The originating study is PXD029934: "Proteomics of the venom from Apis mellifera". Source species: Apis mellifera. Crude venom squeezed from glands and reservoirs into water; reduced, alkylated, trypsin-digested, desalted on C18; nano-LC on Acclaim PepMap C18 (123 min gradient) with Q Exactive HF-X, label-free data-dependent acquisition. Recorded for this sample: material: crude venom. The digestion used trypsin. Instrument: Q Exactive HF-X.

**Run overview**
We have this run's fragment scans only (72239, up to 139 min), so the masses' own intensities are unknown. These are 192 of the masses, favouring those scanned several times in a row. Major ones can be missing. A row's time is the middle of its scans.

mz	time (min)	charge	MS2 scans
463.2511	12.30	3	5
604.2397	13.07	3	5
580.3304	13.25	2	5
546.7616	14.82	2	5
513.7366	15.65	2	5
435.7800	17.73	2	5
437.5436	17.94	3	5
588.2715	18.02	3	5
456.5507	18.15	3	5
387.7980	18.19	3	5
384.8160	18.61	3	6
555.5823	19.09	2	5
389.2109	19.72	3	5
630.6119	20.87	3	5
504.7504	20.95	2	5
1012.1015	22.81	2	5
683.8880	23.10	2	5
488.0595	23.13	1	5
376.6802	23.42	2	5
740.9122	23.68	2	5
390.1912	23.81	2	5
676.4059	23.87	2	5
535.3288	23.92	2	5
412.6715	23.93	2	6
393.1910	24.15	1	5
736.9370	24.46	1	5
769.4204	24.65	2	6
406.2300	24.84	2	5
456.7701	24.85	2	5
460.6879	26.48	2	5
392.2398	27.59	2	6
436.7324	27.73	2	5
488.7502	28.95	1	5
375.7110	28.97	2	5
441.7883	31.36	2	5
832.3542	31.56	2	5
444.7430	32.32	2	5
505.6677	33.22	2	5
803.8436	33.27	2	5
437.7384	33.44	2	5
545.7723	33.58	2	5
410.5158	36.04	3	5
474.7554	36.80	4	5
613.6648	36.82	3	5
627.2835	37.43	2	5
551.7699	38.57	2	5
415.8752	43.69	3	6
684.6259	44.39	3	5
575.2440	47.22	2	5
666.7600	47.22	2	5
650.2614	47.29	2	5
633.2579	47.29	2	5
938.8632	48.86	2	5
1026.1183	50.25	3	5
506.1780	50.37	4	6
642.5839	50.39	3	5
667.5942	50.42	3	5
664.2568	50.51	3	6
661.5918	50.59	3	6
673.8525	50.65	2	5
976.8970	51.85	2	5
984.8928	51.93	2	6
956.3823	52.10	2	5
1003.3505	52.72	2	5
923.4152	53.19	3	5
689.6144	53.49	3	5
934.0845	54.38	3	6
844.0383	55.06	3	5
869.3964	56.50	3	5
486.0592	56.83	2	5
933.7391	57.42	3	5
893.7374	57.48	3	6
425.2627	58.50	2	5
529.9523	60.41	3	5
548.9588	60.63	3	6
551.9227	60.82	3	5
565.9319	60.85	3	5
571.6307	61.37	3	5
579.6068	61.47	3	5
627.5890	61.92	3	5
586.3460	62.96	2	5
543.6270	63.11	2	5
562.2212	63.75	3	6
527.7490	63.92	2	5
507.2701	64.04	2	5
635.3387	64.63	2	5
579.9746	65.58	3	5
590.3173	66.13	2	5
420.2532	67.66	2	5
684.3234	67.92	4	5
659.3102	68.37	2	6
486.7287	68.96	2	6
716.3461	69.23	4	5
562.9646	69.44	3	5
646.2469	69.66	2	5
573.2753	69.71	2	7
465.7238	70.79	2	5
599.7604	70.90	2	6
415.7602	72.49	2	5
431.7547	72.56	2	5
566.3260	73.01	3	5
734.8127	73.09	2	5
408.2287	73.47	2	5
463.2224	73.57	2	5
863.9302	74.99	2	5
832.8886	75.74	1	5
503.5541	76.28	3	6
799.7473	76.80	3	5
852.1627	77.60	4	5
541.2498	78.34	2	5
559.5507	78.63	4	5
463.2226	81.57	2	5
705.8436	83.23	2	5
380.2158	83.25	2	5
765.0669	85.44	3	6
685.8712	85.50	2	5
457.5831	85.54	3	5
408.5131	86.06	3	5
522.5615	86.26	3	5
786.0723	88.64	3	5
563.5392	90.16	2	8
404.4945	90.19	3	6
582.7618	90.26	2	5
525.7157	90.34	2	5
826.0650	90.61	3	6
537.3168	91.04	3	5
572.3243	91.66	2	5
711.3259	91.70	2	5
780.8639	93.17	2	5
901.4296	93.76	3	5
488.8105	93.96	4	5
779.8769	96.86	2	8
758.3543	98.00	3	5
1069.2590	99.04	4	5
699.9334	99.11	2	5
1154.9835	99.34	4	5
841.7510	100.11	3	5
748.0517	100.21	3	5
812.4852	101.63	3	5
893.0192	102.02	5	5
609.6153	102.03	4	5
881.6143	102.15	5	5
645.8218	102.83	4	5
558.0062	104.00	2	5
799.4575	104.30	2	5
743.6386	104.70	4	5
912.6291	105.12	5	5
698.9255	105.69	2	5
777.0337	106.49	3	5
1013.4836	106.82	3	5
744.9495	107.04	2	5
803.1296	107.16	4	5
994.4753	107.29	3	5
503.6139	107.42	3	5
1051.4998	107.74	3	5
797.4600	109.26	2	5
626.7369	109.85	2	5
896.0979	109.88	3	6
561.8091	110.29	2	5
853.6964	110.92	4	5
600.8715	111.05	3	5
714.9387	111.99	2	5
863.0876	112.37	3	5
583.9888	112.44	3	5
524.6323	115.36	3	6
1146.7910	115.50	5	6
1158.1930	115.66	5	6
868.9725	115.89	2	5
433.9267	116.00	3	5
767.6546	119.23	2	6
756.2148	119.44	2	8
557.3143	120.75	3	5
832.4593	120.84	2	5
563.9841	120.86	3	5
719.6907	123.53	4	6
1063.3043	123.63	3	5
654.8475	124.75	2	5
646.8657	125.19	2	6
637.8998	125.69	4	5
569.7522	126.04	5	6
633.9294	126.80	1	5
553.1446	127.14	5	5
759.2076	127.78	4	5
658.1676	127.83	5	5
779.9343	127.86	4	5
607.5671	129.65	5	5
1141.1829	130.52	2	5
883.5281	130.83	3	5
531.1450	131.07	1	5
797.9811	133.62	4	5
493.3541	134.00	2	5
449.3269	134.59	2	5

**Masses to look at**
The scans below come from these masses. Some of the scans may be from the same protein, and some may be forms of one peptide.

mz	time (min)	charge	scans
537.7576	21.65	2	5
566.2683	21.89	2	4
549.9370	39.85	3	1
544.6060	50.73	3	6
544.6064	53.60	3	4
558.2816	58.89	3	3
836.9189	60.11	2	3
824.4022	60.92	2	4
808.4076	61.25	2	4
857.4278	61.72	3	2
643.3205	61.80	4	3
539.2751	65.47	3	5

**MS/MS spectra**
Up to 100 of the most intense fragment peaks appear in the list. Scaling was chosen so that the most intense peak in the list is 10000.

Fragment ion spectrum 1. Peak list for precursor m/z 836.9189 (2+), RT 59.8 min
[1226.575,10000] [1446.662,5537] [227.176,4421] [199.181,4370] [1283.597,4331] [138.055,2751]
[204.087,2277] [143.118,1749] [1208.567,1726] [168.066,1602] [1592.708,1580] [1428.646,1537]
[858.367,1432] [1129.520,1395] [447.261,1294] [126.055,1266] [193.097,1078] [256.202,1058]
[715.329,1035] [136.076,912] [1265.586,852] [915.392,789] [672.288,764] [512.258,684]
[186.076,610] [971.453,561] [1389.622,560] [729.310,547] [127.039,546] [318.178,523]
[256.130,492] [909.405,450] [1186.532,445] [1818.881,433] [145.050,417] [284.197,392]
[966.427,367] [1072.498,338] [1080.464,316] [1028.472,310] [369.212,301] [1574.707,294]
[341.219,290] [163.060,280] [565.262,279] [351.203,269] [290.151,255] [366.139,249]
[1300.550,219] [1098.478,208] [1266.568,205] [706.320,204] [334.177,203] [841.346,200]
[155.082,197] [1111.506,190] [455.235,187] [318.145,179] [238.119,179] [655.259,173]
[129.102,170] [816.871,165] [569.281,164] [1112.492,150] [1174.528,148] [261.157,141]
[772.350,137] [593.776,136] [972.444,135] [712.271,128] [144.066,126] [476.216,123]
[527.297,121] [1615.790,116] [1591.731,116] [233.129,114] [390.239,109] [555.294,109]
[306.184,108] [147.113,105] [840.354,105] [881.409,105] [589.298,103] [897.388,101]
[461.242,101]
Suggested sequence: no reliable match

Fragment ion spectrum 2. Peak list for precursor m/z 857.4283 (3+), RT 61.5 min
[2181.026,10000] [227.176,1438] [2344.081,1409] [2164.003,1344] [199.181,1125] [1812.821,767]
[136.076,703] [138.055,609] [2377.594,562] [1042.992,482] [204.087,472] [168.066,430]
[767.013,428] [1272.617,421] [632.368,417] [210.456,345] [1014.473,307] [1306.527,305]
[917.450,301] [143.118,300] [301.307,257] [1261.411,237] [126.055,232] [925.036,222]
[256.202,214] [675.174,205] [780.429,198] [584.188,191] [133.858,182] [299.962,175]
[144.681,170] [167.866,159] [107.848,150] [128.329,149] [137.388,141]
Suggested sequence: IIYPGTLWC(+57.02)GHGNK(+57.02)SSGPNELGR, probability 20%; or IIYPGTLWC(+57.02)GHGNKSSGPNE(+57.02)LGR, probability 15%
From: Phospholipase A2 (P00630), if the peptide is right
Fragment assignments for the leading candidate:
  136.076 imm(Y)
  199.181 a2
  227.176 b2
  1812.821 y16
  2164.003 y20-NH3
  2181.026 y20
  2344.081 y21

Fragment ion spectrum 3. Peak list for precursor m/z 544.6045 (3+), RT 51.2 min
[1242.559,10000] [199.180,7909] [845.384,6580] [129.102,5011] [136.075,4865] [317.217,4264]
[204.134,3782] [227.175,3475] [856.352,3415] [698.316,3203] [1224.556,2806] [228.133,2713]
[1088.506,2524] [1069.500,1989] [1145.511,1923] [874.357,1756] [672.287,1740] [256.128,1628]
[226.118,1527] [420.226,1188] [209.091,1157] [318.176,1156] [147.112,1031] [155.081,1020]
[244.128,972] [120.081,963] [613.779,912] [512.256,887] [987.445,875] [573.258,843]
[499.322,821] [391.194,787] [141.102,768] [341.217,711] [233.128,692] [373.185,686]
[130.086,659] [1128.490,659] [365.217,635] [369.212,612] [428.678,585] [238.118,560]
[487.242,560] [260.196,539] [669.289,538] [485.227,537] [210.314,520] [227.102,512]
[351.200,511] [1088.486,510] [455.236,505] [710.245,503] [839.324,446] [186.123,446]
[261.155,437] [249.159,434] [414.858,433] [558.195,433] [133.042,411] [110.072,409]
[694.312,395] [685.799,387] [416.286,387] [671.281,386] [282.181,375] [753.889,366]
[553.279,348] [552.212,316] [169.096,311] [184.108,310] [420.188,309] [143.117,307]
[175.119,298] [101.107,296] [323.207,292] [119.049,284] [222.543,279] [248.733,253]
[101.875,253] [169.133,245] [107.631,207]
Suggested sequence: IIYPGTLW(+15.99)C(+57.02)GHGNK, probability 90%
From: Phospholipase A2 (P00630)
Fragment assignments:
  101.107 imm(K)
  110.072 imm(H)
  129.102 y1-H2O
  130.086 y1-NH3
  133.042 imm(C(cam))
  136.075 imm(Y)
  147.112 y1
  155.081 int(PG)
  199.180 a2
  227.175 b2
  238.118 int(PGT-H2O)
  244.128 y2-NH3
  256.128 int(PGT)
  261.155 y2
  318.176 y3
  369.212 int(PGTL)
  414.858 y11 3+
  455.236 y4
  512.256 y5
  573.258 y10 2+
  672.287 y6
  694.312 y12-H2O 2+
  874.357 y7
  987.445 y8
  1088.486 y9
  1128.490 y10-NH3
  1145.511 y10
  1224.556 y11-H2O
  1242.559 y11

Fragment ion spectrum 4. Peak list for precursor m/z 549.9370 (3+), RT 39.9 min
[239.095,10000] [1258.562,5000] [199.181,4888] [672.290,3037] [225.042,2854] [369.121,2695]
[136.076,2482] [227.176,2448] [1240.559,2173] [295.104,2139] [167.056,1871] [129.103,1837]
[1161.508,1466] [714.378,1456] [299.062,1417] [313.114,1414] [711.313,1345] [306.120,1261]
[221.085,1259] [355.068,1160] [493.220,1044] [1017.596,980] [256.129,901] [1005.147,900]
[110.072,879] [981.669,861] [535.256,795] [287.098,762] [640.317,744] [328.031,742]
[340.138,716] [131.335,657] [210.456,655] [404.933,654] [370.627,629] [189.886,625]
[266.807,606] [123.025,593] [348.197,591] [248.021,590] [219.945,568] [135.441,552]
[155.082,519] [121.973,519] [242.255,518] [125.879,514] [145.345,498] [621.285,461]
Suggested sequence: IIYPGTLW(+31.99)C(+57.02)GHGNK, probability 35%
From: Phospholipase A2 (P00630), if the peptide is right
Fragment assignments:
  110.072 imm(H)
  129.103 y1-H2O
  136.076 imm(Y)
  199.181 a2
  227.176 b2
  256.129 int(PGT)
  672.290 y6
  711.313 y12 2+
  1161.508 y10
  1240.559 y11-H2O
  1258.562 y11

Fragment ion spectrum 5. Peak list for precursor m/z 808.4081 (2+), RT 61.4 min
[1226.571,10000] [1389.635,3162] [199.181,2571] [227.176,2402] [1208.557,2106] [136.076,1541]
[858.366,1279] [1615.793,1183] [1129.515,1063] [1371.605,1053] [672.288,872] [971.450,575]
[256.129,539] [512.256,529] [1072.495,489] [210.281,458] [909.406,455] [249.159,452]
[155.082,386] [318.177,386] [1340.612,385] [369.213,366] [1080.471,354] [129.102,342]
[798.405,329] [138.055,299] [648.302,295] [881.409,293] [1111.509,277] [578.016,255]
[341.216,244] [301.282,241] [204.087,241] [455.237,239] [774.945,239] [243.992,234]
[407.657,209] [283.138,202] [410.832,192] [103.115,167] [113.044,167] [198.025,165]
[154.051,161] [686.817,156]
Against scan 3, the neutral mass is about 15.99 Da lighter. Shared peaks include scan 3's b2, y3, y4, y5 and y6. Moved by the same mass: that scan's y7 to 858.366, y8 to 971.450, y9 to 1072.495, y10 to 1129.515, y11 to 1226.571.
Suggested sequence: IIYPGTLWC(+57.02)GHGNK, probability 99%
From: Phospholipase A2 (P00630)
Fragment assignments:
  129.102 y1-H2O
  136.076 imm(Y)
  155.082 int(PG)
  199.181 a2
  227.176 b2
  256.129 int(PGT)
  318.177 y3
  369.213 int(PGTL)
  455.237 y4
  512.256 y5
  672.288 y6
  858.366 y7
  971.450 y8
  1072.495 y9
  1111.509 y10-H2O
  1129.515 y10
  1208.557 y11-H2O
  1226.571 y11
  1389.635 y12
  1615.793 parent

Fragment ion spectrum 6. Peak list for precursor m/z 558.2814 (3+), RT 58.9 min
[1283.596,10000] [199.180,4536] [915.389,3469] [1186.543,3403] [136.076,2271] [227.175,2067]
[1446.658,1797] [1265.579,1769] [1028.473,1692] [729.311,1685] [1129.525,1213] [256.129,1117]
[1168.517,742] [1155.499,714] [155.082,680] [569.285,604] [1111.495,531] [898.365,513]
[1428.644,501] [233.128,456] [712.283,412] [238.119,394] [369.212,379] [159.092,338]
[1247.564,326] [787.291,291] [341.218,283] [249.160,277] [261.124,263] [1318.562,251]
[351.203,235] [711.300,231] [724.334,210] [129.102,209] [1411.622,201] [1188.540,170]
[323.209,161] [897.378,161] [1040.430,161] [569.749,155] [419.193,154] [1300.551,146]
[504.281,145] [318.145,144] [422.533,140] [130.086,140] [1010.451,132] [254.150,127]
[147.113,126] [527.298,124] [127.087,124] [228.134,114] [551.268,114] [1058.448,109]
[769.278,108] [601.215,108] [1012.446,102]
Against scan 5, the neutral mass is about 57.02 Da heavier. The peaks in common include scan 5's b2. Shifted by that mass: that scan's y5 to 569.285, y6 to 729.311, y7 to 915.389, y8 to 1028.473, y9 to 1129.525.
Suggested sequence: IIYPGTLWC(+57.02)GH(+57.02)GNK, probability 70%
From: Phospholipase A2 (P00630), if the peptide is right
Fragment assignments:
  127.087 int(PG-CO)
  129.102 y1-H2O
  130.086 y1-NH3
  136.076 imm(Y)
  147.113 y1
  155.082 int(PG)
  159.092 imm(W)
  199.180 a2
  227.175 b2
  233.128 int(YP-CO)
  238.119 int(PGT-H2O)
  256.129 int(PGT)
  261.124 int(YP)
  318.145 int(YPG)
  369.212 int(PGTL)
  419.193 int(YPGT)
  569.285 y5
  712.283 y6-NH3
  729.311 y6
  898.365 y7-NH3
  915.389 y7
  1028.473 y8
  1129.525 y9
  1186.543 y10
  1265.579 y11-H2O
  1283.596 y11
  1428.644 y12-H2O
  1446.658 y12

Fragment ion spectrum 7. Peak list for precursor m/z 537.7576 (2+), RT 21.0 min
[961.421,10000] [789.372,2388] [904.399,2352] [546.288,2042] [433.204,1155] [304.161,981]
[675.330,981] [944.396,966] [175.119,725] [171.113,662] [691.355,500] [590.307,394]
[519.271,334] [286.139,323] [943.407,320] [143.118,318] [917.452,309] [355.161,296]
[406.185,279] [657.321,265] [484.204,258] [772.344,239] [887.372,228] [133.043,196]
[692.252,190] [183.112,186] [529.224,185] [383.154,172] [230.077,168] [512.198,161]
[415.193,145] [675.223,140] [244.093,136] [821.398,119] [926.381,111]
Suggested sequence: IGDNELEER, probability 99%
From: Phospholipase A2 (P00630)
Fragment assignments:
  143.118 a2
  171.113 b2
  175.119 y1
  230.077 int(DN)
  244.093 int(NE)
  286.139 b3
  304.161 y2
  383.154 b4-NH3
  415.193 y3-H2O
  433.204 y3
  512.198 b5-NH3
  529.224 b5
  546.288 y4
  657.321 y5-H2O
  675.330 y5
  772.344 y6-NH3
  789.372 y6
  887.372 y7-NH3
  904.399 y7
  943.407 y8-H2O
  944.396 y8-NH3
  961.421 y8

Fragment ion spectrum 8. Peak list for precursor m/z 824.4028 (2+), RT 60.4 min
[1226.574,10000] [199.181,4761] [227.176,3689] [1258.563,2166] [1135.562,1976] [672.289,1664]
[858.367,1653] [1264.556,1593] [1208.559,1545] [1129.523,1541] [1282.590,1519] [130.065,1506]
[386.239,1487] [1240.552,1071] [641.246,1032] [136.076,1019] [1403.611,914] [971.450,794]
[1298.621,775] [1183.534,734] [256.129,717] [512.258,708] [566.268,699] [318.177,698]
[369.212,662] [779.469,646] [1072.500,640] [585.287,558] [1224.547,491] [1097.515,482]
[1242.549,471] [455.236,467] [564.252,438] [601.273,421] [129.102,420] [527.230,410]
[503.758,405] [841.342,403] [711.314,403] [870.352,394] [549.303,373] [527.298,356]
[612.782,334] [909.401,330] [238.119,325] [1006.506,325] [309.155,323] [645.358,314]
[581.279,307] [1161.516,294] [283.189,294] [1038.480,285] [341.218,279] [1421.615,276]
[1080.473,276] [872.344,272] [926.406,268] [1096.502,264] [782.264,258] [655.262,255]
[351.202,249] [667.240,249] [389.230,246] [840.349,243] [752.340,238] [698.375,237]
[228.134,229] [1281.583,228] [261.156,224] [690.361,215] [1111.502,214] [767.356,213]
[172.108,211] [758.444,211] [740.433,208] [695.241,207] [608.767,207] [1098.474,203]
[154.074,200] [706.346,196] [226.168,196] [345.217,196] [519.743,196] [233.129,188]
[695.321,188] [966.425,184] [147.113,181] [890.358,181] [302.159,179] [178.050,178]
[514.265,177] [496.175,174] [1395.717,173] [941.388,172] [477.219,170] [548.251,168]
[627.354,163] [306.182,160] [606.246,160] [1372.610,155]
Suggested sequence: unknown

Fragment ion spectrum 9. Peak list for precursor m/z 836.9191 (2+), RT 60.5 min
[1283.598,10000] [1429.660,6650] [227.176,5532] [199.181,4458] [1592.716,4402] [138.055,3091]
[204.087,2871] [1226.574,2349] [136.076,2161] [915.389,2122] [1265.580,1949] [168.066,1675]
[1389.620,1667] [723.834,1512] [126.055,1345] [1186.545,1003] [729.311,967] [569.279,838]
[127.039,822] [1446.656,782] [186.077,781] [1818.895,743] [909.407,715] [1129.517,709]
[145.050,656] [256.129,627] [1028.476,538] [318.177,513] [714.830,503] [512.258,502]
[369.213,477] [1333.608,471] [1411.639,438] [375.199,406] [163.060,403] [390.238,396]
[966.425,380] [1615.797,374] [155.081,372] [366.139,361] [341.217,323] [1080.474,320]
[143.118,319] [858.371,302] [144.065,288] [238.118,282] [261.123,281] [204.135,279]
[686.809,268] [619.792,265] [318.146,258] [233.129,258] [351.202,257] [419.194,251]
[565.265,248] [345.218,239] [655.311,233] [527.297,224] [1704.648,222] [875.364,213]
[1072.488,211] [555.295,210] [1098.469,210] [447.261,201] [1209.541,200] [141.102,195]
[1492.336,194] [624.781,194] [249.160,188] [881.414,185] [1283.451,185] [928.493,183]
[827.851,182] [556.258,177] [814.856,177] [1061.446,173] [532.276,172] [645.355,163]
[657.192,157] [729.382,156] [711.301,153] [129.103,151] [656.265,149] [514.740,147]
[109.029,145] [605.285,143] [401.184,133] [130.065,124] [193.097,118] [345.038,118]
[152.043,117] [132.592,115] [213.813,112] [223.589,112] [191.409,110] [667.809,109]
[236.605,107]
Suggested sequence: no peptide assigned

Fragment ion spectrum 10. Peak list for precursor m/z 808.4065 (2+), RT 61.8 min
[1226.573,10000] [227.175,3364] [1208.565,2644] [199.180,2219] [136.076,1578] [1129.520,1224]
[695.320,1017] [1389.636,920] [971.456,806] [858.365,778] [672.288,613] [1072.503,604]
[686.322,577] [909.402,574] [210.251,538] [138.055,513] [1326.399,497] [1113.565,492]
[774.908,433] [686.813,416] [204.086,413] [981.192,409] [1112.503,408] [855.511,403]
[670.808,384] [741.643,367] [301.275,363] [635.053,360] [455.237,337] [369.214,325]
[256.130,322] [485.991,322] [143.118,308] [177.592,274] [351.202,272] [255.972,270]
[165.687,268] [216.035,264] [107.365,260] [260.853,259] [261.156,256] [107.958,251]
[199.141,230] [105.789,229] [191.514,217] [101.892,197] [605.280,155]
The same precursor as scan 5 and at about the same time. Recurring here: scan 5's y4, y6, y7, y8, y9, y10, y11 and y12.
Suggested sequence: IIYPGTLWC(+57.02)GHGNK, probability 99%
From: Phospholipase A2 (P00630)
Fragment assignments:
  136.076 imm(Y)
  199.180 a2
  227.175 b2
  256.130 int(PGT)
  261.156 y2
  369.214 int(PGTL)
  455.237 y4
  605.280 y11-NH3 2+
  672.288 y6
  686.322 y12-H2O 2+
  686.813 y12-NH3 2+
  695.320 y12 2+
  858.365 y7
  971.456 y8
  1072.503 y9
  1112.503 y10-NH3
  1129.520 y10
  1208.565 y11-H2O
  1226.573 y11
  1389.636 y12

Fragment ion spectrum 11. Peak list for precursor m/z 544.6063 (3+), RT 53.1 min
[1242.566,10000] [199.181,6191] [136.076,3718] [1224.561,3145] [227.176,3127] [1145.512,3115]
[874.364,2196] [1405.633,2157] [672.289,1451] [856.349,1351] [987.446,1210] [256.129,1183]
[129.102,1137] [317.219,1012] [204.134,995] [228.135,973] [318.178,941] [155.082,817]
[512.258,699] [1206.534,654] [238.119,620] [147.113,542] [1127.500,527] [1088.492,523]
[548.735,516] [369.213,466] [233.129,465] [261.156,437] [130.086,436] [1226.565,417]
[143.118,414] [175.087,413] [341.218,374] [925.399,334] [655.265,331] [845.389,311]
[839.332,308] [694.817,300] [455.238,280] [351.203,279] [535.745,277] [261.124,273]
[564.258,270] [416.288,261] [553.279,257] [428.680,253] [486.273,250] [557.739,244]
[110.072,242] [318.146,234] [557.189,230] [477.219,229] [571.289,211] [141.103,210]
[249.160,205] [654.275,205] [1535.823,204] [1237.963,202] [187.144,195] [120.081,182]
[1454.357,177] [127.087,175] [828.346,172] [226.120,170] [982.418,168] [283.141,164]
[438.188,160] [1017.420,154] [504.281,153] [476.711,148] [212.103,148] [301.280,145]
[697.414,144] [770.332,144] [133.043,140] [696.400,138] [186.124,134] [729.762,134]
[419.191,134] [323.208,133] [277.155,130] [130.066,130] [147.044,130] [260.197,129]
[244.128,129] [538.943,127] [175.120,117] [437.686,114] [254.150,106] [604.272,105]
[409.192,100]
The same precursor as scan 3, but 2 min later. The peaks in common include scan 3's y4, y5, y6, y7, y8, y9, y10 and y11.
Suggested sequence: IIYPGTLW(+15.99)C(+57.02)GHGNK, probability 90%
From: Phospholipase A2 (P00630)
Fragment assignments:
  110.072 imm(H)
  127.087 int(PG-CO)
  129.102 y1-H2O
  130.086 y1-NH3
  133.043 imm(C(cam))
  136.076 imm(Y)
  147.113 y1
  155.082 int(PG)
  199.181 a2
  227.176 b2
  233.129 int(YP-CO)
  238.119 int(PGT-H2O)
  244.128 y2-NH3
  249.160 int(IY-CO)
  256.129 int(PGT)
  261.124 int(YP)
  261.156 y2
  277.155 int(IY)
  318.146 int(YPG)
  318.178 y3
  369.213 int(PGTL)
  419.191 int(YPGT)
  437.686 y7 2+
  455.238 y4
  512.258 y5
  535.745 y9-H2O 2+
  557.189 int(W(+15.99)C(+57.02)GH)
  564.258 y10-H2O 2+
  571.289 int(PGTLW(+15.99))
  655.265 y6-NH3
  672.289 y6
  874.364 y7
  987.446 y8
  1088.492 y9
  1127.500 y10-H2O
  1145.512 y10
  1224.561 y11-H2O
  1242.566 y11
  1405.633 y12

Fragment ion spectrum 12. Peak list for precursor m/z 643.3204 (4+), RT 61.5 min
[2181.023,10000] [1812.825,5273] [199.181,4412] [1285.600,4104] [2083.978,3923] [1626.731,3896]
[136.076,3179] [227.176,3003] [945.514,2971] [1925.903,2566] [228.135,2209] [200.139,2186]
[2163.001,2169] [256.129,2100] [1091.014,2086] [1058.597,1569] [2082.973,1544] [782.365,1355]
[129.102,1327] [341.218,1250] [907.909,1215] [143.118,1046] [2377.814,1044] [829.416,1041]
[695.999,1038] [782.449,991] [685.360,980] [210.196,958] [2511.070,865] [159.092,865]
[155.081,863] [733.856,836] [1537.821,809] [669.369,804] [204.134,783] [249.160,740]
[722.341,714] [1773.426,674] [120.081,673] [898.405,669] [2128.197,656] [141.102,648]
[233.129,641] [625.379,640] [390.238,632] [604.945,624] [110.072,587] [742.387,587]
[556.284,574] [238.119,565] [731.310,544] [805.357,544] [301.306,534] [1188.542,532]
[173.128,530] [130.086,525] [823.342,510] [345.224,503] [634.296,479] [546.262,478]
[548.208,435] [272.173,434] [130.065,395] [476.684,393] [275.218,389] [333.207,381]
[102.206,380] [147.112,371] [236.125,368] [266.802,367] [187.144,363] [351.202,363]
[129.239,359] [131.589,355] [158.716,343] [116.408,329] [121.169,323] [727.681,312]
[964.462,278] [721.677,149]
Suggested sequence: IIYPGTLWC(+57.02)GH(+57.02)GNKSSGPNELGR, probability 35%; or IIYPGTLWC(+57.02)GHGNK(+57.02)SSGPNELGR, probability 35%
From: Phospholipase A2 (P00630), if the peptide is right
Fragment assignments for the leading candidate:
  110.072 imm(H)
  136.076 imm(Y)
  155.081 int(PG)
  159.092 imm(W)
  199.181 a2
  227.176 b2
  238.119 int(PGT-H2O)
  256.129 int(PGT)
  345.224 y3
  390.238 b3
  604.945 y16 3+
  685.360 y6
  727.681 y20 3+
  733.856 y14 2+
  742.387 y7
  805.357 y15-NH3 2+
  829.416 y8
  898.405 y16-NH3 2+
  1091.014 y20 2+
  1626.731 y15
  1812.825 y16
  1925.903 y17
  2083.978 y19
  2163.001 y20-H2O
  2181.023 y20

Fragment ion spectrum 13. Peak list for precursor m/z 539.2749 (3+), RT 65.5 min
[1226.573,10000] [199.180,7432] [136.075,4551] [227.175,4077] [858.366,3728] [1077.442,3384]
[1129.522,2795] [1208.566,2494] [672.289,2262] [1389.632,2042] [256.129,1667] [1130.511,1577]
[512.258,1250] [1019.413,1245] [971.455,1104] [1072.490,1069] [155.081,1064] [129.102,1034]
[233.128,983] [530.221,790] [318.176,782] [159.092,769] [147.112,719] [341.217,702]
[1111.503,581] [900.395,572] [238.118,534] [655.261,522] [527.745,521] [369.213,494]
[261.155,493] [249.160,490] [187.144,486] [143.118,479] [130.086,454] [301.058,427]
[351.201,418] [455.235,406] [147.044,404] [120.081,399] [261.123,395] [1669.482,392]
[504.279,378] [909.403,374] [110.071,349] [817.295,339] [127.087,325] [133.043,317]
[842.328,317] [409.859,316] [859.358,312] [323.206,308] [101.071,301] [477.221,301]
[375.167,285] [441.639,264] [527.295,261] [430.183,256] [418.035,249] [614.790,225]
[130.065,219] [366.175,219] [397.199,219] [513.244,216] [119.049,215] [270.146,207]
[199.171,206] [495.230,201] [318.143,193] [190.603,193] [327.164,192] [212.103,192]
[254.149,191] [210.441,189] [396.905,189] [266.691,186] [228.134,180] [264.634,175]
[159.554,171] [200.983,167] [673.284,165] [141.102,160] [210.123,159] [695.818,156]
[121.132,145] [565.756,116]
The same neutral mass as scan 5, at another charge, but 4 min later. Recurring here: scan 5's y5, y6, y7, y8, y9, y10, y11 and y12.
Suggested sequence: IIYPGTLWC(+57.02)GHGNK, probability 99%
From: Phospholipase A2 (P00630)
Fragment assignments:
  110.071 imm(H)
  127.087 int(PG-CO)
  129.102 y1-H2O
  130.086 y1-NH3
  133.043 imm(C(cam))
  136.075 imm(Y)
  147.112 y1
  155.081 int(PG)
  159.092 imm(W)
  199.180 a2
  227.175 b2
  233.128 int(YP-CO)
  238.118 int(PGT-H2O)
  256.129 int(PGT)
  261.123 int(YP)
  261.155 y2
  318.143 int(YPG)
  318.176 y3
  369.213 int(PGTL)
  455.235 y4
  495.230 y5-NH3
  512.258 y5
  527.745 y9-H2O 2+
  655.261 y6-NH3
  672.289 y6
  858.366 y7
  971.455 y8
  1072.490 y9
  1111.503 y10-H2O
  1129.522 y10
  1208.566 y11-H2O
  1226.573 y11
  1389.632 y12

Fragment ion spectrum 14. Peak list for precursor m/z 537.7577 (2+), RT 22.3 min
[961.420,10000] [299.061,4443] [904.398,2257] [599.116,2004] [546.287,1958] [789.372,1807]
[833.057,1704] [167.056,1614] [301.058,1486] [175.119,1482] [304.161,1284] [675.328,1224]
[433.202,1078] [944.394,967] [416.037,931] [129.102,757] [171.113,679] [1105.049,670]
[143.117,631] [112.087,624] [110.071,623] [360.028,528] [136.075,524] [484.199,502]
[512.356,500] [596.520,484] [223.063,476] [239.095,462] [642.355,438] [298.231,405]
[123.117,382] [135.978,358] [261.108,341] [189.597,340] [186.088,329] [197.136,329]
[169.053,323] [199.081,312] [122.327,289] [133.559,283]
The same precursor as scan 7. The peaks in common include that scan's y1, y2, y3, y4, y5, y6, y7 and y8.
Suggested sequence: IGDNELEER, probability 99%
From: Phospholipase A2 (P00630)
Fragment assignments:
  112.087 imm(R-NH3)
  143.117 a2
  171.113 b2
  175.119 y1
  304.161 y2
  433.202 y3
  546.287 y4
  675.328 y5
  789.372 y6
  904.398 y7
  944.394 y8-NH3
  961.420 y8

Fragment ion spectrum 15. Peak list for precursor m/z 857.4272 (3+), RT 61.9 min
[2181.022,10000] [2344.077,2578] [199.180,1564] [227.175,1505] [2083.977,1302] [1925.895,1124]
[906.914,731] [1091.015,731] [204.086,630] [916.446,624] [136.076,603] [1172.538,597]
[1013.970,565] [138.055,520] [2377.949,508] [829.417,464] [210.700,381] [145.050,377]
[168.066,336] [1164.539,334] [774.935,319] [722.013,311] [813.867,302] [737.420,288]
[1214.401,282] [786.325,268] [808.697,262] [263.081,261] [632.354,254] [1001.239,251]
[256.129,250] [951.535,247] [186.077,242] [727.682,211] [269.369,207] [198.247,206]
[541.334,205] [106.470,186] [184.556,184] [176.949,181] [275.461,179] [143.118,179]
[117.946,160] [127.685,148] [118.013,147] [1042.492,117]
Suggested sequence: IIYPGTLWC(+57.02)GH(+57.02)GNKSSGPNELGR, probability 20%; or IIYPGTLWC(+57.02)GHGNK(+57.02)SSGPNELGR, probability 20%
From: Phospholipase A2 (P00630), if the peptide is right
Fragment assignments for the leading candidate:
  136.076 imm(Y)
  199.180 a2
  227.175 b2
  256.129 int(PGT)
  727.682 y20 3+
  813.867 y15 2+
  829.417 y8
  906.914 y16 2+
  916.446 y9
  1013.970 y18 2+
  1042.492 y19 2+
  1091.015 y20 2+
  1172.538 y21 2+
  1925.895 y17
  2083.977 y19
  2181.022 y20
  2344.077 y21

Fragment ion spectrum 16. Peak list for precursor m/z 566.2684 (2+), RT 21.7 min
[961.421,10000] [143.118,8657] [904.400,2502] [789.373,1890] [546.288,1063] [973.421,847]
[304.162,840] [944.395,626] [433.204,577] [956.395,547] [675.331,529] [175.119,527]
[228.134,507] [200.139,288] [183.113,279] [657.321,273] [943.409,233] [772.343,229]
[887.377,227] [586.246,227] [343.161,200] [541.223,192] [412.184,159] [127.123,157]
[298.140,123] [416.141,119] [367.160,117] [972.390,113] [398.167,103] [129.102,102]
Against scan 14, the neutral mass is about 57.02 Da heavier. Recurring here: scan 14's y1, y2, y3, y4, y5, y6, y7 and y8. Moved by the same mass: that scan's b2 to 228.134.
Suggested sequence: (+57.02)-IGDNELEER, probability 75%
From: Phospholipase A2 (P00630), if the peptide is right
Fragment assignments:
  143.118 a1
  175.119 y1
  200.139 a2
  228.134 b2
  304.162 y2
  343.161 b3
  416.141 int(GDNE)
  433.204 y3
  546.288 y4
  586.246 b5
  657.321 y5-H2O
  675.331 y5
  772.343 y6-NH3
  789.373 y6
  887.377 y7-NH3
  904.400 y7
  943.409 y8-H2O
  944.395 y8-NH3
  961.421 y8

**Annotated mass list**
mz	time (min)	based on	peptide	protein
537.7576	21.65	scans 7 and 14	IGDNELEER	Phospholipase A2 (P00630)
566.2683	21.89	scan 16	(+57.02)-IGDNELEER (uncertain)	Phospholipase A2 (P00630), if the peptide is right
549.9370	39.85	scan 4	IIYPGTLW(+31.99)C(+57.02)GHGNK (only a guess)	Phospholipase A2 (P00630), if the peptide is right
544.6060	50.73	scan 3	IIYPGTLW(+15.99)C(+57.02)GHGNK	Phospholipase A2 (P00630)
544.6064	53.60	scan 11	IIYPGTLW(+15.99)C(+57.02)GHGNK	Phospholipase A2 (P00630)
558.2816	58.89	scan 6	IIYPGTLWC(+57.02)GH(+57.02)GNK (uncertain)	Phospholipase A2 (P00630), if the peptide is right
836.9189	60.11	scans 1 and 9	unknown	-
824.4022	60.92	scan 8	unknown	-
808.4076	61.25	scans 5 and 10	IIYPGTLWC(+57.02)GHGNK	Phospholipase A2 (P00630)
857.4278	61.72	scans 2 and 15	IIYPGTLWC(+57.02)GH(+57.02)GNKSSGPNELGR (only a guess)	Phospholipase A2 (P00630), if the peptide is right
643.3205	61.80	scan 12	IIYPGTLWC(+57.02)GH(+57.02)GNKSSGPNELGR (only a guess)	Phospholipase A2 (P00630), if the peptide is right
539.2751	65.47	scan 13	IIYPGTLWC(+57.02)GHGNK	Phospholipase A2 (P00630)

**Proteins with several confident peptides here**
- Scans 3, 5, 7, 10, 11, 13 and 14: 2 peptides of Phospholipase A2 (P00630). These scans cover residues 25-47 of its 167 residues. Scans 2, 4, 6, 12, 15 and 16 may belong here too.